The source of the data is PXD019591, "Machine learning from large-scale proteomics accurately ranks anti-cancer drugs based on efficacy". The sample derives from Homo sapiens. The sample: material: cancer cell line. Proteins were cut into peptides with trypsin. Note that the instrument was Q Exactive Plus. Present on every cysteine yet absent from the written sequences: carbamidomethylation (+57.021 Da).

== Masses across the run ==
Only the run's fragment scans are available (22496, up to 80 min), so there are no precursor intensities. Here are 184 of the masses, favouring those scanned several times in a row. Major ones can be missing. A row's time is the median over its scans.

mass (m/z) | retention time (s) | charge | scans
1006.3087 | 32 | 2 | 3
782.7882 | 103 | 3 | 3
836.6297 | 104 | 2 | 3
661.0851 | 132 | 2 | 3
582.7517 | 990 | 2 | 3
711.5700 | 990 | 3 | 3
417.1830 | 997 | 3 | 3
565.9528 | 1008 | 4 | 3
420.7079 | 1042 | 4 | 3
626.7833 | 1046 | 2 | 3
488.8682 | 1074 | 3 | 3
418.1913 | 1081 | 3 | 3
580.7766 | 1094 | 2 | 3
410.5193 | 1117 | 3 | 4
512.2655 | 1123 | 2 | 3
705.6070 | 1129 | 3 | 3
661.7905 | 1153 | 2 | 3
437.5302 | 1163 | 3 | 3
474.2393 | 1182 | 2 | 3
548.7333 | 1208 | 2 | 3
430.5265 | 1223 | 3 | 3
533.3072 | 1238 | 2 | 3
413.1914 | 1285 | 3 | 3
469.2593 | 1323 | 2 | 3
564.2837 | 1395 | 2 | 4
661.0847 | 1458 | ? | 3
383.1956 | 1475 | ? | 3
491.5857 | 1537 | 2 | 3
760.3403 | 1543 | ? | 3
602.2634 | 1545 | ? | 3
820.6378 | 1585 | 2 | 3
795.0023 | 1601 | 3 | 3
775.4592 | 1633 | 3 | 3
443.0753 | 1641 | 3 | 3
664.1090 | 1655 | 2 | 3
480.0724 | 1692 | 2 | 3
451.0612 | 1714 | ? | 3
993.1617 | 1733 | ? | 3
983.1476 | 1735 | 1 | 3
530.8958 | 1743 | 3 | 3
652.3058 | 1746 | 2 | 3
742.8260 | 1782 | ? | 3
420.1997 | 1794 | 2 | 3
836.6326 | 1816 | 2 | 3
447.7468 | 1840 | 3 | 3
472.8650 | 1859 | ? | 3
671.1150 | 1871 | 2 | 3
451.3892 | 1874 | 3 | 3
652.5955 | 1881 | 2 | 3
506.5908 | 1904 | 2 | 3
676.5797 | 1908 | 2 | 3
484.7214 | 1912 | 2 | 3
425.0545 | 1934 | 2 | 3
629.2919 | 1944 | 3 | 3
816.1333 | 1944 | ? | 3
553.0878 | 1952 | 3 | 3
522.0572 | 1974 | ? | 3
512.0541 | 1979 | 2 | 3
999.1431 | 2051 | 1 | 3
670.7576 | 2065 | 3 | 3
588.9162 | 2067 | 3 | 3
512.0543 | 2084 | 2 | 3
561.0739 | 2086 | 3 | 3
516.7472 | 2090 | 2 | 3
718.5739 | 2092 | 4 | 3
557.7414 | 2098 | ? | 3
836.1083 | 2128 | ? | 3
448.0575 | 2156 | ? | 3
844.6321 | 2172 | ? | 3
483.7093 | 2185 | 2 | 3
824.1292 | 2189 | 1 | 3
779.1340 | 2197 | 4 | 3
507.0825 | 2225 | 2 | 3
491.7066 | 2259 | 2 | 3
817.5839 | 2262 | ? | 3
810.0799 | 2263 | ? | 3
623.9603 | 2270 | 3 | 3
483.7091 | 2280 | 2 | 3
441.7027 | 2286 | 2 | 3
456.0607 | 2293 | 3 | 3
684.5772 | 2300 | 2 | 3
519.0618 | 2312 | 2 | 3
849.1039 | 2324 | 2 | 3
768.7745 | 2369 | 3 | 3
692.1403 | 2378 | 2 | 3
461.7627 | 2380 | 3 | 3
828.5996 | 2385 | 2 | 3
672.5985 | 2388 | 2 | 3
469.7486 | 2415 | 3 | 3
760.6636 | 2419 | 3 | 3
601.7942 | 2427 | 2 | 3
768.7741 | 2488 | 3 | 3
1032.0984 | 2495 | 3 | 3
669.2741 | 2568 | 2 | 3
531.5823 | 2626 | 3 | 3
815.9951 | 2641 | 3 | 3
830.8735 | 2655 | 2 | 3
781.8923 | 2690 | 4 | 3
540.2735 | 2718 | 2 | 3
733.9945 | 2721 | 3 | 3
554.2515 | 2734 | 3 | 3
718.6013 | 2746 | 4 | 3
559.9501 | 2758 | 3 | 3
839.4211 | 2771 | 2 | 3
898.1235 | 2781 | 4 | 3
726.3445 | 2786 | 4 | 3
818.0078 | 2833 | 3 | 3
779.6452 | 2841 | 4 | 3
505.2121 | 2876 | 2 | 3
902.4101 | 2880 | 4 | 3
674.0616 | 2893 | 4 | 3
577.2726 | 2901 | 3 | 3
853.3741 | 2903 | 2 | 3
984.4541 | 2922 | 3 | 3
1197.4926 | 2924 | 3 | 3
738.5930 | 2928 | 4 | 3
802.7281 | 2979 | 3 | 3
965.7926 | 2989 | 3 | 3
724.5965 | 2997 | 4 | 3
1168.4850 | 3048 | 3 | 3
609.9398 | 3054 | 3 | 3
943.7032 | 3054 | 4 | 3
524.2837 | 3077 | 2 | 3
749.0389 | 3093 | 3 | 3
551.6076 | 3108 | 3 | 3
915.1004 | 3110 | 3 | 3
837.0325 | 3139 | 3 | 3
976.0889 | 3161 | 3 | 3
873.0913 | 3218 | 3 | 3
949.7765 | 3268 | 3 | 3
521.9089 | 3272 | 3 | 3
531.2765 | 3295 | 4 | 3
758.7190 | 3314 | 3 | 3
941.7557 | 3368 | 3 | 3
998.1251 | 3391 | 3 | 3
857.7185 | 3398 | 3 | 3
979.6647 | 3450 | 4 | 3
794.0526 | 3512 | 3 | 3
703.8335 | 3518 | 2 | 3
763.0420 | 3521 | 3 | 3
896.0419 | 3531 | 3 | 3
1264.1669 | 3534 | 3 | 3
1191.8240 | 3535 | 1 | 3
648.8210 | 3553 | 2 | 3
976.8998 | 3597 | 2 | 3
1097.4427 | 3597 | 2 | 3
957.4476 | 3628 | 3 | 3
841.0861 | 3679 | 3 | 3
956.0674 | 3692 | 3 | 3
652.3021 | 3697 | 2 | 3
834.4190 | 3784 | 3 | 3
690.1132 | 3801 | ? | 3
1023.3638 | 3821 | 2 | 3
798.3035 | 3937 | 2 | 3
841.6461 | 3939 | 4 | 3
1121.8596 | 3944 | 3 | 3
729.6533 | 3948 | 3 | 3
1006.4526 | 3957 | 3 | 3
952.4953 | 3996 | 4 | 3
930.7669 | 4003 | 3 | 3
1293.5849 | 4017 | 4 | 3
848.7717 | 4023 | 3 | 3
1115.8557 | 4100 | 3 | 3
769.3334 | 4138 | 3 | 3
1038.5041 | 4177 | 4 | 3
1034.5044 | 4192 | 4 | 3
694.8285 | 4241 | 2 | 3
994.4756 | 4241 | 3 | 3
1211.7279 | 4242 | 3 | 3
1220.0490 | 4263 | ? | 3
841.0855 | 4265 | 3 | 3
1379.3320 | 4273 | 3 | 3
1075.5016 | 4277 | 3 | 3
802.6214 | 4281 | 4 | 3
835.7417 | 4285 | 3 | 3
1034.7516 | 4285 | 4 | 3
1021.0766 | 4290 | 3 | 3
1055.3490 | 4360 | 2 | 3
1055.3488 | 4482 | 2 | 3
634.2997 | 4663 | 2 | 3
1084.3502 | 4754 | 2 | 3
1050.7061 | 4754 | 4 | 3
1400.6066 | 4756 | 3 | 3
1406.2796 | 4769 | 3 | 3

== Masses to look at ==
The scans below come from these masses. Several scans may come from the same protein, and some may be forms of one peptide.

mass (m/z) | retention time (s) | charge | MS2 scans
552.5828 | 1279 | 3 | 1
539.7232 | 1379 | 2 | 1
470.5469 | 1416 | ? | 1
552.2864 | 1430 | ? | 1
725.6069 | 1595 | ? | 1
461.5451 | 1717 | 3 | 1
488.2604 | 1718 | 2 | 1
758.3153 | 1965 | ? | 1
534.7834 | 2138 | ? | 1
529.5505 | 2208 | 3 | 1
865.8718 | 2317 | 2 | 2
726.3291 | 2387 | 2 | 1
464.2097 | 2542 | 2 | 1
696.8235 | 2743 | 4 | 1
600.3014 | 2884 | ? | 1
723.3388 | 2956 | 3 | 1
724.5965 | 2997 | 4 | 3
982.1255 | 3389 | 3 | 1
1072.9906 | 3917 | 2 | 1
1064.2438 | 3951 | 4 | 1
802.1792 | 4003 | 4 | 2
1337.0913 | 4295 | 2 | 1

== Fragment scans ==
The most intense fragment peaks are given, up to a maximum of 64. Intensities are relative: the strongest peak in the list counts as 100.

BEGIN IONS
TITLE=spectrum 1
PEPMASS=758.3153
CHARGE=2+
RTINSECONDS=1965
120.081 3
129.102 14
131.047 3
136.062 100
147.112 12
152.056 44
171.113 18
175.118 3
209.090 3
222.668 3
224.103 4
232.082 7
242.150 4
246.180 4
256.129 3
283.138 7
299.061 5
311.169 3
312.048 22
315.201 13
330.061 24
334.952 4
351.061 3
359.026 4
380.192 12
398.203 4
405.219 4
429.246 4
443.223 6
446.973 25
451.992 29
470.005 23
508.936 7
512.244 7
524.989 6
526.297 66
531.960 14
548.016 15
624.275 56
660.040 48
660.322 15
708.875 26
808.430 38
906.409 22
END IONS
Rank 1: LGASNS[+79.9663]PGQPNS[+79.9663]VK 0.90; or LGAS[+79.9663]NSPGQPNS[+79.9663]VK 0.05
These differ only in where the modification sits.
Source protein: RNA-binding protein 25 (RBM25, P49756)
Peak annotations, taking the likeliest candidate: 526.297 y5-H3PO4+, 624.275 y5+, 808.430 y8-H3PO4+, 906.409 y8+, 171.113 b2+, 129.102 y1-H2O+, 315.201 y3-H3PO4+, 380.192 internal PGQP, 147.112 y1+, 512.244 b6-H3PO4+, 283.138 internal PGQ, 443.223 b5+, 246.180 y2+, 242.150 b3+, 429.246 y4-H3PO4+, 311.169 b4-H2O+

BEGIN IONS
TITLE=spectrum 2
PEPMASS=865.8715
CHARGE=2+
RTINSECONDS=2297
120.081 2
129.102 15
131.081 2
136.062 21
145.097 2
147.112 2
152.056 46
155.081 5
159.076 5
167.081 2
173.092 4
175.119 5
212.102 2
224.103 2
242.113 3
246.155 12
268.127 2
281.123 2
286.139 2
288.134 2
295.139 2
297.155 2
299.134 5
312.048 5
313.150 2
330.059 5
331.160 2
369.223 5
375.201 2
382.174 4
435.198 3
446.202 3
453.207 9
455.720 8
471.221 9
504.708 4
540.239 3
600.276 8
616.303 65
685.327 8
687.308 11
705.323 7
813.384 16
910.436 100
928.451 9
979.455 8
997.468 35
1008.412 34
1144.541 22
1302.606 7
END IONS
Rank 1: ATGTGTFSPGAS[+79.9663]PGSEAR 0.99
Source protein: Serine/threonine-protein kinase N1 (PKN1, Q16512)
Peak annotations: 910.436 y10-H3PO4+, 616.303 y6+, 997.468 y11-H3PO4+, 1008.412 y10+, 1144.541 y12-H3PO4+, 813.384 y9-H3PO4+, 246.155 y2+, 471.221 b6-H2O+, 685.327 y7-H3PO4+, 455.720 y10-H3PO4++, 705.323 b8-H2O+, 1302.606 y14-H3PO4+, 155.081 b2-H2O+, 159.076 internal TG, 175.119 y1+, 173.092 b2+, 504.708 y10++, 242.113 internal SPG, 212.102 b3-H2O+, 120.081 imm(F), 375.201 y3+, 331.160 b4+, 145.097 a2+, 313.150 b4-H2O+, 131.081 internal TG-CO, 224.103 internal SPG-H2O

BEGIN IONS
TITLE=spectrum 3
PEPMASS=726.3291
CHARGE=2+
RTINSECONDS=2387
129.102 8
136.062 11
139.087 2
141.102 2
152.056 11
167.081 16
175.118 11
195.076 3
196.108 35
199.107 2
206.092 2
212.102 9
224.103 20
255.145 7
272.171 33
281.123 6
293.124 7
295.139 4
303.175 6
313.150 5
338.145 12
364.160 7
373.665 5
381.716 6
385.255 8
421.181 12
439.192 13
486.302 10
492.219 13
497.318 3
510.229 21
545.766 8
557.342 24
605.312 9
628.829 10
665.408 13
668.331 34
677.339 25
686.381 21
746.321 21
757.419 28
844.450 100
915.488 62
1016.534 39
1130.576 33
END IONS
Rank 1: GS[+79.9663]PNTASAEATLPR 0.99
Source protein: Integrator complex assembly factor BRAT1 (BRAT1, Q6PJG6)
Peak annotations: 844.450 y8+, 915.488 y9+, 1016.534 y10+, 1130.576 y11+, 272.171 y2+, 757.419 y7+, 677.339 precursor-H3PO4++, 557.342 y5+, 686.381 y6+, 510.229 b6-H3PO4+, 224.103 b3-H3PO4+, 439.192 b5-H3PO4+, 338.145 b4-H3PO4+, 175.118 y1+, 486.302 y4+, 605.312 y12-H2O++, 212.102 internal PN, 385.255 y3+, 255.145 y2-NH3+, 313.150 internal PNT, 295.139 internal PNT-H2O

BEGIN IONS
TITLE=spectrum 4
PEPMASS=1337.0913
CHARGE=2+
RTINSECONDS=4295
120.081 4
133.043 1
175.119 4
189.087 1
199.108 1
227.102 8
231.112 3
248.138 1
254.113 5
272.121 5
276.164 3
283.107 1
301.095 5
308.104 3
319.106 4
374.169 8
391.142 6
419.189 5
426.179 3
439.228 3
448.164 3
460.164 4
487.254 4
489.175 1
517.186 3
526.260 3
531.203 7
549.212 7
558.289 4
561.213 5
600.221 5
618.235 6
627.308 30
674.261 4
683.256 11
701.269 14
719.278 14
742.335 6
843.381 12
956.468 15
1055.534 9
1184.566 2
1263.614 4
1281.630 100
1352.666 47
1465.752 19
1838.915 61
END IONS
Rank 1: TSTFCGT[+79.9663]PEFLAPEVLTDTSYTR 0.60; or TST[+79.9663]FCGTPEFLAPEVLTDTSYTR 0.30
These differ only in where the modification sits.
Source protein: Serine/threonine-protein kinase N1 (PKN1, Q16512)
Peak annotations, taking the likeliest candidate: 1281.630 y11+, 1838.915 y16+, 1352.666 y12+, 627.308 y5+, 1465.752 y13+, 956.468 y8+, 843.381 y7+, 1055.534 y9+, 227.102 internal PE, 374.169 internal PEF, 742.335 y6+, 272.121 b3-H2O+, 419.189 b4-H2O+, 487.254 internal PEFL, 1263.614 y11-H2O+, 120.081 imm(F), 175.119 y1+, 558.289 internal PEFLA, 276.164 y2+, 439.228 y3+, 526.260 y4+, 308.104 internal FC, 199.108 internal PE-CO, 189.087 b2+, 133.043 imm(C(cam))

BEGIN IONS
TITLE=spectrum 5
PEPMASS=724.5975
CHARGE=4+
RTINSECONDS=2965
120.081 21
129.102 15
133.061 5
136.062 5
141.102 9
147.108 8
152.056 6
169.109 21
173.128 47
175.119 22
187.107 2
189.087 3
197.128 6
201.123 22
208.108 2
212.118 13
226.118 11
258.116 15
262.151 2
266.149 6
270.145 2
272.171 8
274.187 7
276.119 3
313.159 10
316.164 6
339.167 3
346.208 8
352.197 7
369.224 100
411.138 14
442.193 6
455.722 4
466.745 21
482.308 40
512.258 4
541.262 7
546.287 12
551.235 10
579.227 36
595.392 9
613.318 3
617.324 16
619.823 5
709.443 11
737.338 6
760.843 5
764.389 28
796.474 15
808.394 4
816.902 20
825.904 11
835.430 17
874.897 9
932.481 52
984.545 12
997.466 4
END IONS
Rank 1: TVSS[+79.9663]PPTSPRPGSAATVS[+79.9663]ASTSNIIPPR 0.25; or TVSS[+79.9663]PPTSPRPGSAAT[+79.9663]VSASTSNIIPPR 0.10; or TVSSPPTS[+79.9663]PRPGSAATVS[+79.9663]ASTSNIIPPR 0.10; or TVS[+79.9663]SPPTSPRPGSAATVS[+79.9663]ASTSNIIPPR 0.05; or something else 0.50
These differ only in where the modification sits.
Source protein: Signal recognition particle subunit SRP72 (SRP72, O76094), if the peptide is right
Peak annotations, taking the likeliest candidate: 369.224 y3+, 173.128 a2+, 482.308 y4+, 175.119 y1+, 201.123 b2+, 796.474 y7+, 984.545 y9+, 595.392 y5+, 272.171 y2+, 352.197 y3-NH3+, 737.338 b15++, 276.119 internal STS, 189.087 internal TS, 270.145 b3-H2O+, 187.107 internal VS

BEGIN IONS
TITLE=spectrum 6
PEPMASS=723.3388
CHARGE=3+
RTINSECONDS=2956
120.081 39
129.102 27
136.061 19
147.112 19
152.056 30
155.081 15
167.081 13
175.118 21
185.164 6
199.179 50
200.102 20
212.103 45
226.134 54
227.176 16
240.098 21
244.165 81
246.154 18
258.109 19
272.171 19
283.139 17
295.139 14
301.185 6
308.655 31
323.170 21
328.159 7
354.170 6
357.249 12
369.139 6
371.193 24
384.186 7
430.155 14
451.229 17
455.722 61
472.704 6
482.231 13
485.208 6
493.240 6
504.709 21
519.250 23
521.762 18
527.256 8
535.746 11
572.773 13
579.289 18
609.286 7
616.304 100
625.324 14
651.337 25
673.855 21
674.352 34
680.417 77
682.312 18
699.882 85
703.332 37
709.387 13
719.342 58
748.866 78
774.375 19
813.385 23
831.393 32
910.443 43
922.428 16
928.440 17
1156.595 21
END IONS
Compared with scan 2, the neutral mass is about 437.27 Da heavier. The peaks in common include that scan's y1+, y2+ and y6+.
Rank 1: LIPNATGTGTFS[+79.9663]PGASPGSEAR 0.85; or something else 0.15
Source protein: Serine/threonine-protein kinase N1 (PKN1, Q16512)
Peak annotations: 616.304 y6+, 455.722 y10-H2O++, 199.179 a2+, 910.443 y10-H2O+, 120.081 imm(F), 703.332 y7+, 831.393 y9+, 308.655 y6++, 813.385 y9-H2O+, 519.250 y5+, 175.118 y1+, 774.375 y8+, 246.154 y2+, 928.440 y10+, 283.139 internal PNA, 227.176 b2+, 922.428 y20-H3PO4++, 572.773 y12-H3PO4++, 384.186 internal PNAT

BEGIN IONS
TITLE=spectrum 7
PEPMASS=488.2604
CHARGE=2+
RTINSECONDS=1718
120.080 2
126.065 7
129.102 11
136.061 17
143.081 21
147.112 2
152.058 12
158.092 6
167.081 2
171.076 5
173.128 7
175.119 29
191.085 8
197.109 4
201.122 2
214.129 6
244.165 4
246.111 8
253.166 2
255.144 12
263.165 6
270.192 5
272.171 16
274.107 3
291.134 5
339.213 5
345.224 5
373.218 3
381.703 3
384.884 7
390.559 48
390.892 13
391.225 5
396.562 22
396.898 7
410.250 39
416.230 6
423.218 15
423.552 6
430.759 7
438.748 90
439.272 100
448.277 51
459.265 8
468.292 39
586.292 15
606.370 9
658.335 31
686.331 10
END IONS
Rank 1: GRIT[+79.9663]PVPR 0.98
Source protein: KAT8 regulatory NSL complex subunit 2 (KANSL2, Q9H9L4)
Peak annotations: 439.272 precursor-H3PO4++, 468.292 y4+, 410.250 b4-H3PO4+, 175.119 y1+, 272.171 y2+, 255.144 y2-NH3+, 686.331 b6-H2O+, 606.370 b6-H3PO4+, 214.129 b2+, 158.092 y1-NH3+

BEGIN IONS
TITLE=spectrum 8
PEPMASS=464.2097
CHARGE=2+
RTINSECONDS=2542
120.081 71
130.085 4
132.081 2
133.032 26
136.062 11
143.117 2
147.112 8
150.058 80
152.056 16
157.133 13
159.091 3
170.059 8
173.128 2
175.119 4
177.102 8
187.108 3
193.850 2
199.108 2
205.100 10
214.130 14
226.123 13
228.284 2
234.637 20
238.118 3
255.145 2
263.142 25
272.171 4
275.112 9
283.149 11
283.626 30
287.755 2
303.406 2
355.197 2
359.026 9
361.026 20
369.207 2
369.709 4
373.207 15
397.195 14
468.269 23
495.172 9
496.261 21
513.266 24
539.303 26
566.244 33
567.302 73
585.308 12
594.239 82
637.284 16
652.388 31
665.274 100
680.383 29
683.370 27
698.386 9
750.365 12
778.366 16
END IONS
Rank 1: RGS[+79.9663]NVALM 0.99
Source protein: Tyrosine-protein phosphatase non-receptor type 7 (PTPN7, P35236)
Peak annotations: 665.274 b6+, 594.239 b5+, 150.058 y1+, 567.302 b6-H3PO4+, 566.244 a5+, 680.383 b7-H3PO4+, 263.142 y2+, 496.261 b5-H3PO4+, 637.284 a6+, 778.366 b7+, 397.195 b4-H3PO4+, 214.130 b2+, 750.365 a7+, 283.149 b3-H3PO4+, 495.172 b4+

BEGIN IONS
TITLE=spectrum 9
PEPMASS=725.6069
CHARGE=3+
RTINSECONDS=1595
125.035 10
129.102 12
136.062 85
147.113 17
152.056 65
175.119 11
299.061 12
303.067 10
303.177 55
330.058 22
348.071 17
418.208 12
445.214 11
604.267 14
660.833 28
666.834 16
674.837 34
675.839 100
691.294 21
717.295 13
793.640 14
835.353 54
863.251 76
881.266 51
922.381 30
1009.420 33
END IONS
Rank 1: [-17.0265]-QRS[+79.9663]DDESPSTSSGSSDADQR 0.55; or [-17.0265]-QRSDDES[+79.9663]PSTSSGSSDADQR 0.35
These differ only in where the modification sits.
Source protein: Ubiquitin-conjugating enzyme E2 E3 (UBE2E3, Q969T4)
Peak annotations, taking the likeliest candidate: 863.251 b7-H2O+, 303.177 y2+, 835.353 y8+, 881.266 b7+, 1009.420 y10+, 922.381 y9+, 691.294 y6+, 604.267 y5+, 418.208 y3+, 175.119 y1+

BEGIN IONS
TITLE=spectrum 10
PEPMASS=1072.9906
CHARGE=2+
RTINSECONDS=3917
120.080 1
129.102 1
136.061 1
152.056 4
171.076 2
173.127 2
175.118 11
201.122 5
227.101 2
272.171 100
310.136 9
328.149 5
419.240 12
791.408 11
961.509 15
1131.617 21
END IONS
Rank 1: SLS[+79.9663]TNGENMGLAVQYLDPR 0.50; or SLST[+79.9663]NGENMGLAVQYLDPR 0.35; or something else 0.15
These differ only in where the modification sits.
Source protein: Mitogen-activated protein kinase kinase kinase 3 (MAP3K3, Q99759)
Peak annotations, taking the likeliest candidate: 272.171 y2+, 1131.617 y10+, 961.509 y8+, 175.118 y1+, 791.408 y6+, 201.122 b2+, 173.127 a2+

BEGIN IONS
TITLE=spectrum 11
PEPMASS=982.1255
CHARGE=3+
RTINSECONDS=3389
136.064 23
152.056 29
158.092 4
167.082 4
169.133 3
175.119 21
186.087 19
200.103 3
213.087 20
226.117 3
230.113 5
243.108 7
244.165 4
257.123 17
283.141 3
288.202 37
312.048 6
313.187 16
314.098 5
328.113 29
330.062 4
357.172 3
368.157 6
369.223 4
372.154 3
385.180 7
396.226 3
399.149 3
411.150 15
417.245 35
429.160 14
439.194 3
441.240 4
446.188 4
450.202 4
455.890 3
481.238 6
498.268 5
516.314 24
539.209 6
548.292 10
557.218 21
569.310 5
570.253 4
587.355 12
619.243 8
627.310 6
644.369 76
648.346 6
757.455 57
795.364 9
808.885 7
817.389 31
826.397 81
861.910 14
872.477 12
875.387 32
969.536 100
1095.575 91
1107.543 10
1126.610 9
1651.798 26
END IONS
Rank 1: ALQAGQLENQAAPDDTQGS[+79.9663]PDLGAVELR 0.99
Source protein: Serine/threonine-protein kinase N1 (PKN1, Q16512)
Peak annotations: 969.536 y9+, 1095.575 y11-H3PO4+, 826.397 y16-H3PO4++, 644.369 y6+, 757.455 y7+, 288.202 y2+, 417.245 y3+, 875.387 y16++, 328.113 internal PDD, 1651.798 y16-H3PO4+, 516.314 y4+, 175.119 y1+, 557.218 internal PDDTQ, 213.087 internal PD, 186.087 internal GQ, 257.123 internal QAG, 313.187 b3+, 861.910 y17-H3PO4++, 429.160 internal PDDT, 872.477 y8+, 587.355 y5+, 1107.543 b11-NH3+, 548.292 y11-H3PO4++, 385.180 internal QAGQ, 243.108 internal NQ, 230.113 internal TQ, 569.310 b6+, 158.092 y1-NH3+, 441.240 b5+, 200.103 internal QA, 399.149 internal APDD, 372.154 internal ENQ

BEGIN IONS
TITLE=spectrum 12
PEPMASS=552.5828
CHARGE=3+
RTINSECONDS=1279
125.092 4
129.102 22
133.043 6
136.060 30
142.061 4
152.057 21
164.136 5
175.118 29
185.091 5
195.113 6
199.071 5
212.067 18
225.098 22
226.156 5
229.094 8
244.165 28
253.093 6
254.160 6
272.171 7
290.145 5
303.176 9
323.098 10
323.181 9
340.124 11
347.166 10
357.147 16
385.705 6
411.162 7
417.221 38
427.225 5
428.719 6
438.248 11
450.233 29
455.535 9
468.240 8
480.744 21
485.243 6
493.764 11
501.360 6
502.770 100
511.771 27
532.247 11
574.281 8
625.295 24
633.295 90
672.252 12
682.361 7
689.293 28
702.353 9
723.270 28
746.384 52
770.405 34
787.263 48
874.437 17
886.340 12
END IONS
Rank 1: KKAEPSEVDM[+15.9949]NS[+79.9663]PK 0.99
Source protein: Nucleolar RNA helicase 2 (DDX21, Q9NR30)
Peak annotations: 787.263 y6+, 770.405 b7+, 723.270 y6-CH4SO+, 689.293 y6-H3PO4+, 244.165 y2+, 129.102 b2++, 886.340 y7+, 672.252 y5+, 411.162 y3+, 385.705 b7++, 226.156 y2-H2O+, 427.225 y4-H3PO4+

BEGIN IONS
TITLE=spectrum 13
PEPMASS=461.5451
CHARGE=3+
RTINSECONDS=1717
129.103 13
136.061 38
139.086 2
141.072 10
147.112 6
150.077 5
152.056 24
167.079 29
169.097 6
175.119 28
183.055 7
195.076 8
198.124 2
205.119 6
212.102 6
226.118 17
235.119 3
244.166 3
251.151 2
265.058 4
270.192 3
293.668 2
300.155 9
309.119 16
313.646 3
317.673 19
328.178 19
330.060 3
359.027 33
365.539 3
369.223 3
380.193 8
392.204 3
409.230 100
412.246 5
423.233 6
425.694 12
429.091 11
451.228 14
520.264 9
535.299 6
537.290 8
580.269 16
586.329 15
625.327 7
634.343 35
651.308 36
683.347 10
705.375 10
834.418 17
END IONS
Rank 1: AS[+79.9663]PNVEAPQPHR 0.99
Source protein: Lipopolysaccharide-responsive and beige-like anchor protein (LRBA, P50851)
Peak annotations: 409.230 y3+, 651.308 b7-H3PO4+, 634.343 y5+, 175.119 y1+, 317.673 y5++, 834.418 y7+, 226.118 internal PQ, 580.269 b6-H3PO4+, 451.228 b5-H3PO4+, 705.375 y6+, 300.155 internal VEA, 520.264 y4-NH3+, 537.290 y4+, 205.119 y3++, 212.102 internal PN, 169.097 internal AP, 265.058 internal S[+79.9663]P, 392.204 y3-NH3+, 235.119 internal PH, 198.124 internal PQ-CO

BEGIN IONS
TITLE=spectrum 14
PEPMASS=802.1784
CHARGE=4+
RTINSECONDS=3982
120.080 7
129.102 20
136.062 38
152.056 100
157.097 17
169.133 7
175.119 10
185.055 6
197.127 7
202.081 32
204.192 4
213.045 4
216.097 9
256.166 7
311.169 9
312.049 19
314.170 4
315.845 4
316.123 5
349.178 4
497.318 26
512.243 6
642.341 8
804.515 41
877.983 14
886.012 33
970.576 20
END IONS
Rank 1: NSNPVIAELSQAINSGTLLSKPS[+79.9663]PPLPPKR 0.85; or something else 0.15
Source protein: Phosphatase and actin regulator 4 (PHACTR4, Q8IZ21)
Peak annotations: 804.515 y7+, 886.012 y17-H3PO4++, 202.081 b2+, 497.318 y4+, 970.576 y9-H3PO4+, 877.983 y16++, 175.119 y1+, 311.169 internal NPV, 216.097 internal SQ, 642.341 y11++, 169.133 internal PV-CO, 197.127 internal PV, 512.243 b5+, 185.055 b2-NH3+, 316.123 b3+, 314.170 internal IAE

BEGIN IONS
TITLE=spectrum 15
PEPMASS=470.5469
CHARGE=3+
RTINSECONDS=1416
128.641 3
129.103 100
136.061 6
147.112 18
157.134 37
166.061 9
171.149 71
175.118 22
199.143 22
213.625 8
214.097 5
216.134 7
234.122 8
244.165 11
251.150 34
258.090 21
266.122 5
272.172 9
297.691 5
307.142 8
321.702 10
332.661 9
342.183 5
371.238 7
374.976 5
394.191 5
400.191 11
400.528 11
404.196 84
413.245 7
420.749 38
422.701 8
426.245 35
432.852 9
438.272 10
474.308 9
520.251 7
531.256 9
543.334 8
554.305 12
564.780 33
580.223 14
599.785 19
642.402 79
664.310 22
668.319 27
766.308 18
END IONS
Rank 1: IHT[+79.9663]GEKPYPCK 0.99
Source protein: DNA-binding protein REPIN1 (REPIN1, Q9BWE0)
Peak annotations: 129.103 y1-H2O+, 404.196 y3+, 251.150 b2+, 664.310 y5+, 599.785 y10-H3PO4++, 147.112 y1+, 531.256 y9-H3PO4++, 432.852 y10+++, 332.661 y5++, 307.142 y2+, 520.251 b5-H3PO4+

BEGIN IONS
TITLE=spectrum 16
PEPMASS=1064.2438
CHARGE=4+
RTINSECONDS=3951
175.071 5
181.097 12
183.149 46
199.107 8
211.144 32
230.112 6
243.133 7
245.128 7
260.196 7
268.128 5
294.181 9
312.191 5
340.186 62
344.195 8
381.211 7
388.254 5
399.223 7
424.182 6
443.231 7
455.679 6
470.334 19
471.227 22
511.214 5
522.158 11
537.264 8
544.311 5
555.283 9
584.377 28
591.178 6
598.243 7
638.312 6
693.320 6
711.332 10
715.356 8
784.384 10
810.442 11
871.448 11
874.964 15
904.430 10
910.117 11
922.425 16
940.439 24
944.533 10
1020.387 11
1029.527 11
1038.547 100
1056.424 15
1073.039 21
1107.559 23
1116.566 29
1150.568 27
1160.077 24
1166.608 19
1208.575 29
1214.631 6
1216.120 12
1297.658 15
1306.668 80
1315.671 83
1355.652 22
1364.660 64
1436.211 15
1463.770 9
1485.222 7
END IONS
Rank 1: SSS[+79.9663]PTSSLTQPIEMPTLSSS[+79.9663]PTEERPTVGPGQQDNPLLK 0.55; or SSSPTSS[+79.9663]LTQPIEMPTLSSS[+79.9663]PTEERPTVGPGQQDNPLLK 0.05; or SSSPTS[+79.9663]SLTQPIEMPTLSSS[+79.9663]PTEERPTVGPGQQDNPLLK 0.05; or SSSPT[+79.9663]SSLTQPIEMPTLSSS[+79.9663]PTEERPTVGPGQQDNPLLK 0.05; or something else 0.30
These differ only in where the modification sits.
Source protein: Lysine-specific demethylase 3B (KDM3B, Q7LBC6), if the peptide is right
Peak annotations, taking the likeliest candidate: 1038.547 y19++, 1315.671 y25-H3PO4++, 1364.660 y25++, 340.186 internal PIE, 183.149 internal PI-CO, 211.144 internal PI, 1116.566 y21-H3PO4++, 584.377 y5+, 1160.077 y22-H3PO4++, 471.227 internal PIEM, 1355.652 y25-H2O++, 1073.039 y20-H3PO4++, 470.334 y4+, 1166.608 y11+, 1056.424 b10+, 874.964 y16++, 181.097 internal PT-H2O, 1029.527 y19-H2O++, 522.158 b5-H2O+, 910.117 y25+++, 810.442 y15++, 294.181 internal PTL-H2O, 1463.770 y14+, 199.107 internal PT, 443.231 internal MPTL, 399.223 internal PTLS, 260.196 y2+, 243.133 internal IE, 230.112 internal TQ, 175.071 b2+, 312.191 internal PTL

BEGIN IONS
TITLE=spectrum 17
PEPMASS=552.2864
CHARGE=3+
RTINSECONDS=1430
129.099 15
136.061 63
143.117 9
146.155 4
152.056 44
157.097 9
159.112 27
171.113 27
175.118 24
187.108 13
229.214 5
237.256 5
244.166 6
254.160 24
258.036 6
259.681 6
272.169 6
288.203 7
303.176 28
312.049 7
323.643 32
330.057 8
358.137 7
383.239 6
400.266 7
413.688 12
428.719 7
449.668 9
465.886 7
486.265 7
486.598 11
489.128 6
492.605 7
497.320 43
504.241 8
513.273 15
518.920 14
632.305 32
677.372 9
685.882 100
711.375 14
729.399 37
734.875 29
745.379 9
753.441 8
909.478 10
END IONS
Rank 1: VSPRPS[+79.9663]PTQQPRPK 0.55; or VSPRPSPT[+79.9663]QQPRPK 0.35
These differ only in where the modification sits.
Source protein: Transmembrane and immunoglobulin domain-containing protein 2 (TMIGD2, Q96BF3)
Peak annotations, taking the likeliest candidate: 685.882 y12-H3PO4++, 497.320 y4+, 729.399 y13-H3PO4++, 734.875 y12++, 159.112 a2+, 187.108 b2+, 753.441 y6+, 400.266 y3+, 244.166 y2+, 383.239 y3-NH3+

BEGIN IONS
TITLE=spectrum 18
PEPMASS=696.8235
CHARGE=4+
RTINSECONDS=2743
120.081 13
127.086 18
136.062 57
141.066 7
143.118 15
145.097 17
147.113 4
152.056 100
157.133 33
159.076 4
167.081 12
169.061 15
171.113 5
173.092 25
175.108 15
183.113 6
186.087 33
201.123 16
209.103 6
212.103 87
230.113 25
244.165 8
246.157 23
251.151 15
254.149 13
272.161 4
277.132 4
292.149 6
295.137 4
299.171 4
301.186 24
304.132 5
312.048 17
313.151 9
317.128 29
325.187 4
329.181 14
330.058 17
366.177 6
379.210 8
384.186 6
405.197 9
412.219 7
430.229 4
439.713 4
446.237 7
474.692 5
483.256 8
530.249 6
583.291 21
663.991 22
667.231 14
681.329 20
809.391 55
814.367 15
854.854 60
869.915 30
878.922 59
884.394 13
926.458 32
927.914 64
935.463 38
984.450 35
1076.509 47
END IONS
Rank 1: ASAVTAMGQLSSQGLHAPTS[+79.9663]PEHAEAR 0.95
Source protein: Integrator complex assembly factor BRAT1 (BRAT1, Q6PJG6)
Peak annotations: 212.103 b3-H2O+, 927.914 y17++, 878.922 y17-H3PO4++, 809.391 y7+, 1076.509 y10-H3PO4+, 935.463 y18-H3PO4++, 984.450 y18++, 186.087 internal GQ, 317.128 internal MGQ, 230.113 b3+, 173.092 internal TA, 301.186 a4+, 246.157 y2+, 583.291 y5+, 145.097 internal TA-CO, 201.123 internal VT, 251.151 internal LH, 143.118 internal AV-CO, 329.181 b4+, 254.149 internal AVT-H2O, 884.394 y16++, 405.197 y7++, 483.256 b6-H2O+, 379.210 internal GLHA, 446.237 y4+, 141.066 b2-H2O+, 412.219 b5-H2O+, 183.113 internal VT-H2O, 292.149 y5++, 209.103 internal HA, 171.113 internal AV, 304.132 internal TAM, 439.713 y8-H3PO4++, 430.229 b5+, 299.171 internal GQL, 272.161 internal AVT, 159.076 b2+

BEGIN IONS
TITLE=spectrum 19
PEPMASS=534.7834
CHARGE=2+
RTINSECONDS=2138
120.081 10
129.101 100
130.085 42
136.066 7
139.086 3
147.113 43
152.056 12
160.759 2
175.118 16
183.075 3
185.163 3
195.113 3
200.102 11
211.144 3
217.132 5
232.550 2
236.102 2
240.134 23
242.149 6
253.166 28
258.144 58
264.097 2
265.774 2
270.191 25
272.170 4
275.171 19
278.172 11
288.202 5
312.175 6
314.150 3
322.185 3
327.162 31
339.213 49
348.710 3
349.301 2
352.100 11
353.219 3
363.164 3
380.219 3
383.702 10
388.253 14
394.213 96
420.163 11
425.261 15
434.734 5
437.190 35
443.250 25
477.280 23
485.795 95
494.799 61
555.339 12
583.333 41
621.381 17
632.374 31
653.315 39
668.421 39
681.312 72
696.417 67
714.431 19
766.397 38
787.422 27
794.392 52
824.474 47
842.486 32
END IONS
Rank 1: LRS[+79.9663]PFLQK 0.99
Source protein: Drebrin-like protein (DBNL, Q9UJU6)
Peak annotations: 129.101 y1-H2O+, 485.795 precursor-H3PO4++, 681.312 b5+, 696.417 b6-H3PO4+, 258.144 y2-NH3+, 794.392 b6+, 339.213 b3-H3PO4+, 824.474 b7-H3PO4+, 147.113 y1+, 130.085 y1-NH3+, 583.333 b5-H3PO4+, 653.315 a5+, 766.397 a6+, 437.190 b3+, 632.374 y5+, 253.166 b2-NH3+, 270.191 b2+, 275.171 y2+, 388.253 y3+, 420.163 b3-NH3+, 120.081 imm(F), 242.149 internal LQ, 348.710 b6-H3PO4++

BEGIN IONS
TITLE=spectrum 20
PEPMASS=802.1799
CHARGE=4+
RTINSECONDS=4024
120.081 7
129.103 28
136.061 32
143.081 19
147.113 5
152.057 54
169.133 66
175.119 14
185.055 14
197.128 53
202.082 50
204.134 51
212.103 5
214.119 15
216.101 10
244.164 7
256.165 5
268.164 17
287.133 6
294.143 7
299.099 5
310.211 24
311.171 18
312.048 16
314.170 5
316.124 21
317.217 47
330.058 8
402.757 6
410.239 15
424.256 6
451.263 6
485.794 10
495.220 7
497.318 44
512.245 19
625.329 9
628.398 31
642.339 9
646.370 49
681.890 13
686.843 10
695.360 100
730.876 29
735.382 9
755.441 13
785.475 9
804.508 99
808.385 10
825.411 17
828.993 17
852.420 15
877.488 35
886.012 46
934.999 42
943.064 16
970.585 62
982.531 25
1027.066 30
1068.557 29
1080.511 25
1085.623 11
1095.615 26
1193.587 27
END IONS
Same precursor as scan 14. The peaks in common include that scan's b2+, b3+, b5+, y1+, y4+, y7+ and y11++.
Rank 1: NSNPVIAELSQAINSGTLLSKPS[+79.9663]PPLPPKR 0.99
Source protein: Phosphatase and actin regulator 4 (PHACTR4, Q8IZ21)
Peak annotations: 804.508 y7+, 169.133 internal PV-CO, 970.585 y9-H3PO4+, 197.128 internal PV, 202.082 b2+, 886.012 y17-H3PO4++, 497.318 y4+, 934.999 y17++, 1027.066 y19++, 1068.557 y9+, 982.531 y18-H2O++, 310.211 internal PVI, 316.124 b3+, 512.245 b5+, 311.171 internal NPV, 828.993 y16-H3PO4++, 825.411 b8+, 175.119 y1+, 185.055 b2-NH3+, 1085.623 y21-H3PO4++, 485.794 y9-H3PO4++, 808.385 b8-NH3+, 642.339 y11++, 625.329 b6+, 785.475 y15-H3PO4++, 495.220 b5-NH3+, 287.133 internal SQA, 402.757 y7++, 424.256 internal NPVI, 314.170 internal IAE, 299.099 b3-NH3+, 212.103 internal NP

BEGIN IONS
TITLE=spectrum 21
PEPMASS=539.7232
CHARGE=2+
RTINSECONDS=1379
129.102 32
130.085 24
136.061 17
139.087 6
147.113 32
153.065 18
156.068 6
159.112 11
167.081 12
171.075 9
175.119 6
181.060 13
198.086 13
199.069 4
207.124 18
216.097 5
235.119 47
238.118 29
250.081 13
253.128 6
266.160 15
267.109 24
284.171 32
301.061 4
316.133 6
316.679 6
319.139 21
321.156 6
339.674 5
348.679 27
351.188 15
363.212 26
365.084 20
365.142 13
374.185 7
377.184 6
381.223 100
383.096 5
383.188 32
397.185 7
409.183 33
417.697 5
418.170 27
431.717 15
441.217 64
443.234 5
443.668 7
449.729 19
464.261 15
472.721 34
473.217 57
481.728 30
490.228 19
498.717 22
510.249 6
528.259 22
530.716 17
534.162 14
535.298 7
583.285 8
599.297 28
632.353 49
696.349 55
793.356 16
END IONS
Rank 1: QSS[+79.9663]PAM[+15.9949]PHK 0.99
Source protein: TRAF2 and NCK-interacting protein kinase (TNIK, Q9UKE5)
Peak annotations: 381.223 y3+, 696.349 y6+, 632.353 y6-CH4SO+, 147.113 y1+, 284.171 y2+, 129.102 y1-H2O+, 383.188 y7-H3PO4++, 599.297 y5+, 348.679 y6++, 363.212 y3-H2O+, 130.085 y1-NH3+, 528.259 y4+, 365.084 b3-H2O+, 530.716 precursor-H2O++, 464.261 y4-CH4SO+, 266.160 y2-H2O+, 534.162 b5-NH3+, 198.086 b2-H2O+, 535.298 y5-CH4SO+, 316.679 y6-CH4SO++, 510.249 y4-H2O+, 316.133 internal PAM[+15.9949], 216.097 b2+, 383.096 b3+, 199.069 b2-NH3+

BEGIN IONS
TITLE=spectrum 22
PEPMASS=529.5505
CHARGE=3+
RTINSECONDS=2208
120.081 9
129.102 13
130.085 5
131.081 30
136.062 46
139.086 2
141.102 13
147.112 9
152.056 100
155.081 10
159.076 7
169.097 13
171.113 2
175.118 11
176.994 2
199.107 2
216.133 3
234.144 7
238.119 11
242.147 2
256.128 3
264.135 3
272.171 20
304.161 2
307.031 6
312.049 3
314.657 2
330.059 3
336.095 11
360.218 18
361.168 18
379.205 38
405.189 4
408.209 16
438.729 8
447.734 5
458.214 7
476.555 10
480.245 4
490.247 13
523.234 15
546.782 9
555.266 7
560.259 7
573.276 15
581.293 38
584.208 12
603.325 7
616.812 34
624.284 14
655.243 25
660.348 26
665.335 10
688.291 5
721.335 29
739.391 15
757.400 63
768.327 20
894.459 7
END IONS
Rank 1: IAS[+79.9663]HDFDPTDSSSK 0.99
Source protein: Rho guanine nucleotide exchange factor 12 (ARHGEF12, Q9NZN5)
Peak annotations: 721.335 y7+, 768.327 b7-H3PO4+, 361.168 y7++, 408.209 y4+, 523.234 y5+, 624.284 y6+, 129.102 y1-H2O+, 120.081 imm(F), 147.112 y1+, 234.144 y2+, 130.085 y1-NH3+, 688.291 y13-H3PO4++, 216.133 y2-H2O+

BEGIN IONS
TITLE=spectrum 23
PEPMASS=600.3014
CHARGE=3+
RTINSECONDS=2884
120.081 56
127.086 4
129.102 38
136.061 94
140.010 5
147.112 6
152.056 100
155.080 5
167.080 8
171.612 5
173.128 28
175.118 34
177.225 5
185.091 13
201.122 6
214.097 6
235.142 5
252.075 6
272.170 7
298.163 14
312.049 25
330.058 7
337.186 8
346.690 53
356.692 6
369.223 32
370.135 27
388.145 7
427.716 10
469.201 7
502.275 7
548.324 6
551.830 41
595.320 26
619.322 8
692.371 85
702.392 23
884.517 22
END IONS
Rank 1: SPS[+79.9663]PPLPTHIPPEPPR 0.60; or S[+79.9663]PSPPLPTHIPPEPPR 0.15; or SPSPPLPT[+79.9663]HIPPEPPR 0.15
These differ only in where the modification sits.
Source protein: Phosphatase and actin regulator 4 (PHACTR4, Q8IZ21)
Peak annotations, taking the likeliest candidate: 692.371 y6+, 346.690 y6++, 175.118 y1+, 369.223 y3+, 595.320 y5+, 298.163 y5++, 185.091 b2+, 167.080 b2-H2O+, 272.170 y2+

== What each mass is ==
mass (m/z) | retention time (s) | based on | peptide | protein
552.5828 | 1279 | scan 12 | KKAEPSEVDM[+15.9949]NS[+79.9663]PK | DDX21
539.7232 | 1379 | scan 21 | QSS[+79.9663]PAM[+15.9949]PHK | TNIK
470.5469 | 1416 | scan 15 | IHT[+79.9663]GEKPYPCK | REPIN1
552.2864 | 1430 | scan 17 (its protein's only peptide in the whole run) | VSPRPS[+79.9663]PTQQPRPK (site uncertain) | TMIGD2 (rests on one peptide)
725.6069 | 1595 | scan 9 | [-17.0265]-QRS[+79.9663]DDESPSTSSGSSDADQR (site uncertain) | UBE2E3
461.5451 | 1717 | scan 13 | AS[+79.9663]PNVEAPQPHR | LRBA
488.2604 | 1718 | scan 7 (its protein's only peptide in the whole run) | GRIT[+79.9663]PVPR | KANSL2 (rests on one peptide)
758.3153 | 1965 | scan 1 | LGASNS[+79.9663]PGQPNS[+79.9663]VK (site uncertain) | RBM25
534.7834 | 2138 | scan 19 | LRS[+79.9663]PFLQK | DBNL
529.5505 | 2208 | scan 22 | IAS[+79.9663]HDFDPTDSSSK | ARHGEF12
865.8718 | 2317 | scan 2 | ATGTGTFSPGAS[+79.9663]PGSEAR | PKN1
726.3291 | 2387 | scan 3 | GS[+79.9663]PNTASAEATLPR | BRAT1
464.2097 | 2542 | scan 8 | RGS[+79.9663]NVALM | PTPN7
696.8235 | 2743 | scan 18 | ASAVTAMGQLSSQGLHAPTS[+79.9663]PEHAEAR | BRAT1
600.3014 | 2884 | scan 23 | SPS[+79.9663]PPLPTHIPPEPPR (site uncertain) | PHACTR4
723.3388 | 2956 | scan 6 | LIPNATGTGTFS[+79.9663]PGASPGSEAR | PKN1
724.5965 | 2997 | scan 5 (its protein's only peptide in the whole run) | TVSS[+79.9663]PPTSPRPGSAATVS[+79.9663]ASTSNIIPPR (only a guess) | SRP72, if the peptide is right (rests on one peptide)
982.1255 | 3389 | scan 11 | ALQAGQLENQAAPDDTQGS[+79.9663]PDLGAVELR | PKN1
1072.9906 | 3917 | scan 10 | SLS[+79.9663]TNGENMGLAVQYLDPR (site uncertain) | MAP3K3
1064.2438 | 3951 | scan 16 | SSS[+79.9663]PTSSLTQPIEMPTLSSS[+79.9663]PTEERPTVGPGQQDNPLLK (uncertain) | KDM3B, if the peptide is right
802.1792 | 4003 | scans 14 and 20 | NSNPVIAELSQAINSGTLLSKPS[+79.9663]PPLPPKR | PHACTR4
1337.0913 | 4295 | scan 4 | TSTFCGT[+79.9663]PEFLAPEVLTDTSYTR (site uncertain) | PKN1

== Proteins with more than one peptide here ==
- Scans 2, 4, 6 and 11: 4 peptides of Serine/threonine-protein kinase N1 (PKN1, Q16512). These scans cover residues 187-214, 522-543 and 772-794 of its 942 residues.
- Scans 3 and 18: 2 peptides of Integrator complex assembly factor BRAT1 (BRAT1, Q6PJG6). These scans cover residues 563-589 and 741-754 of its 821 residues.
- Scans 14, 20 and 23: 2 peptides of Phosphatase and actin regulator 4 (PHACTR4, Q8IZ21). These scans cover residues 269-298 and 342-357 of its 702 residues.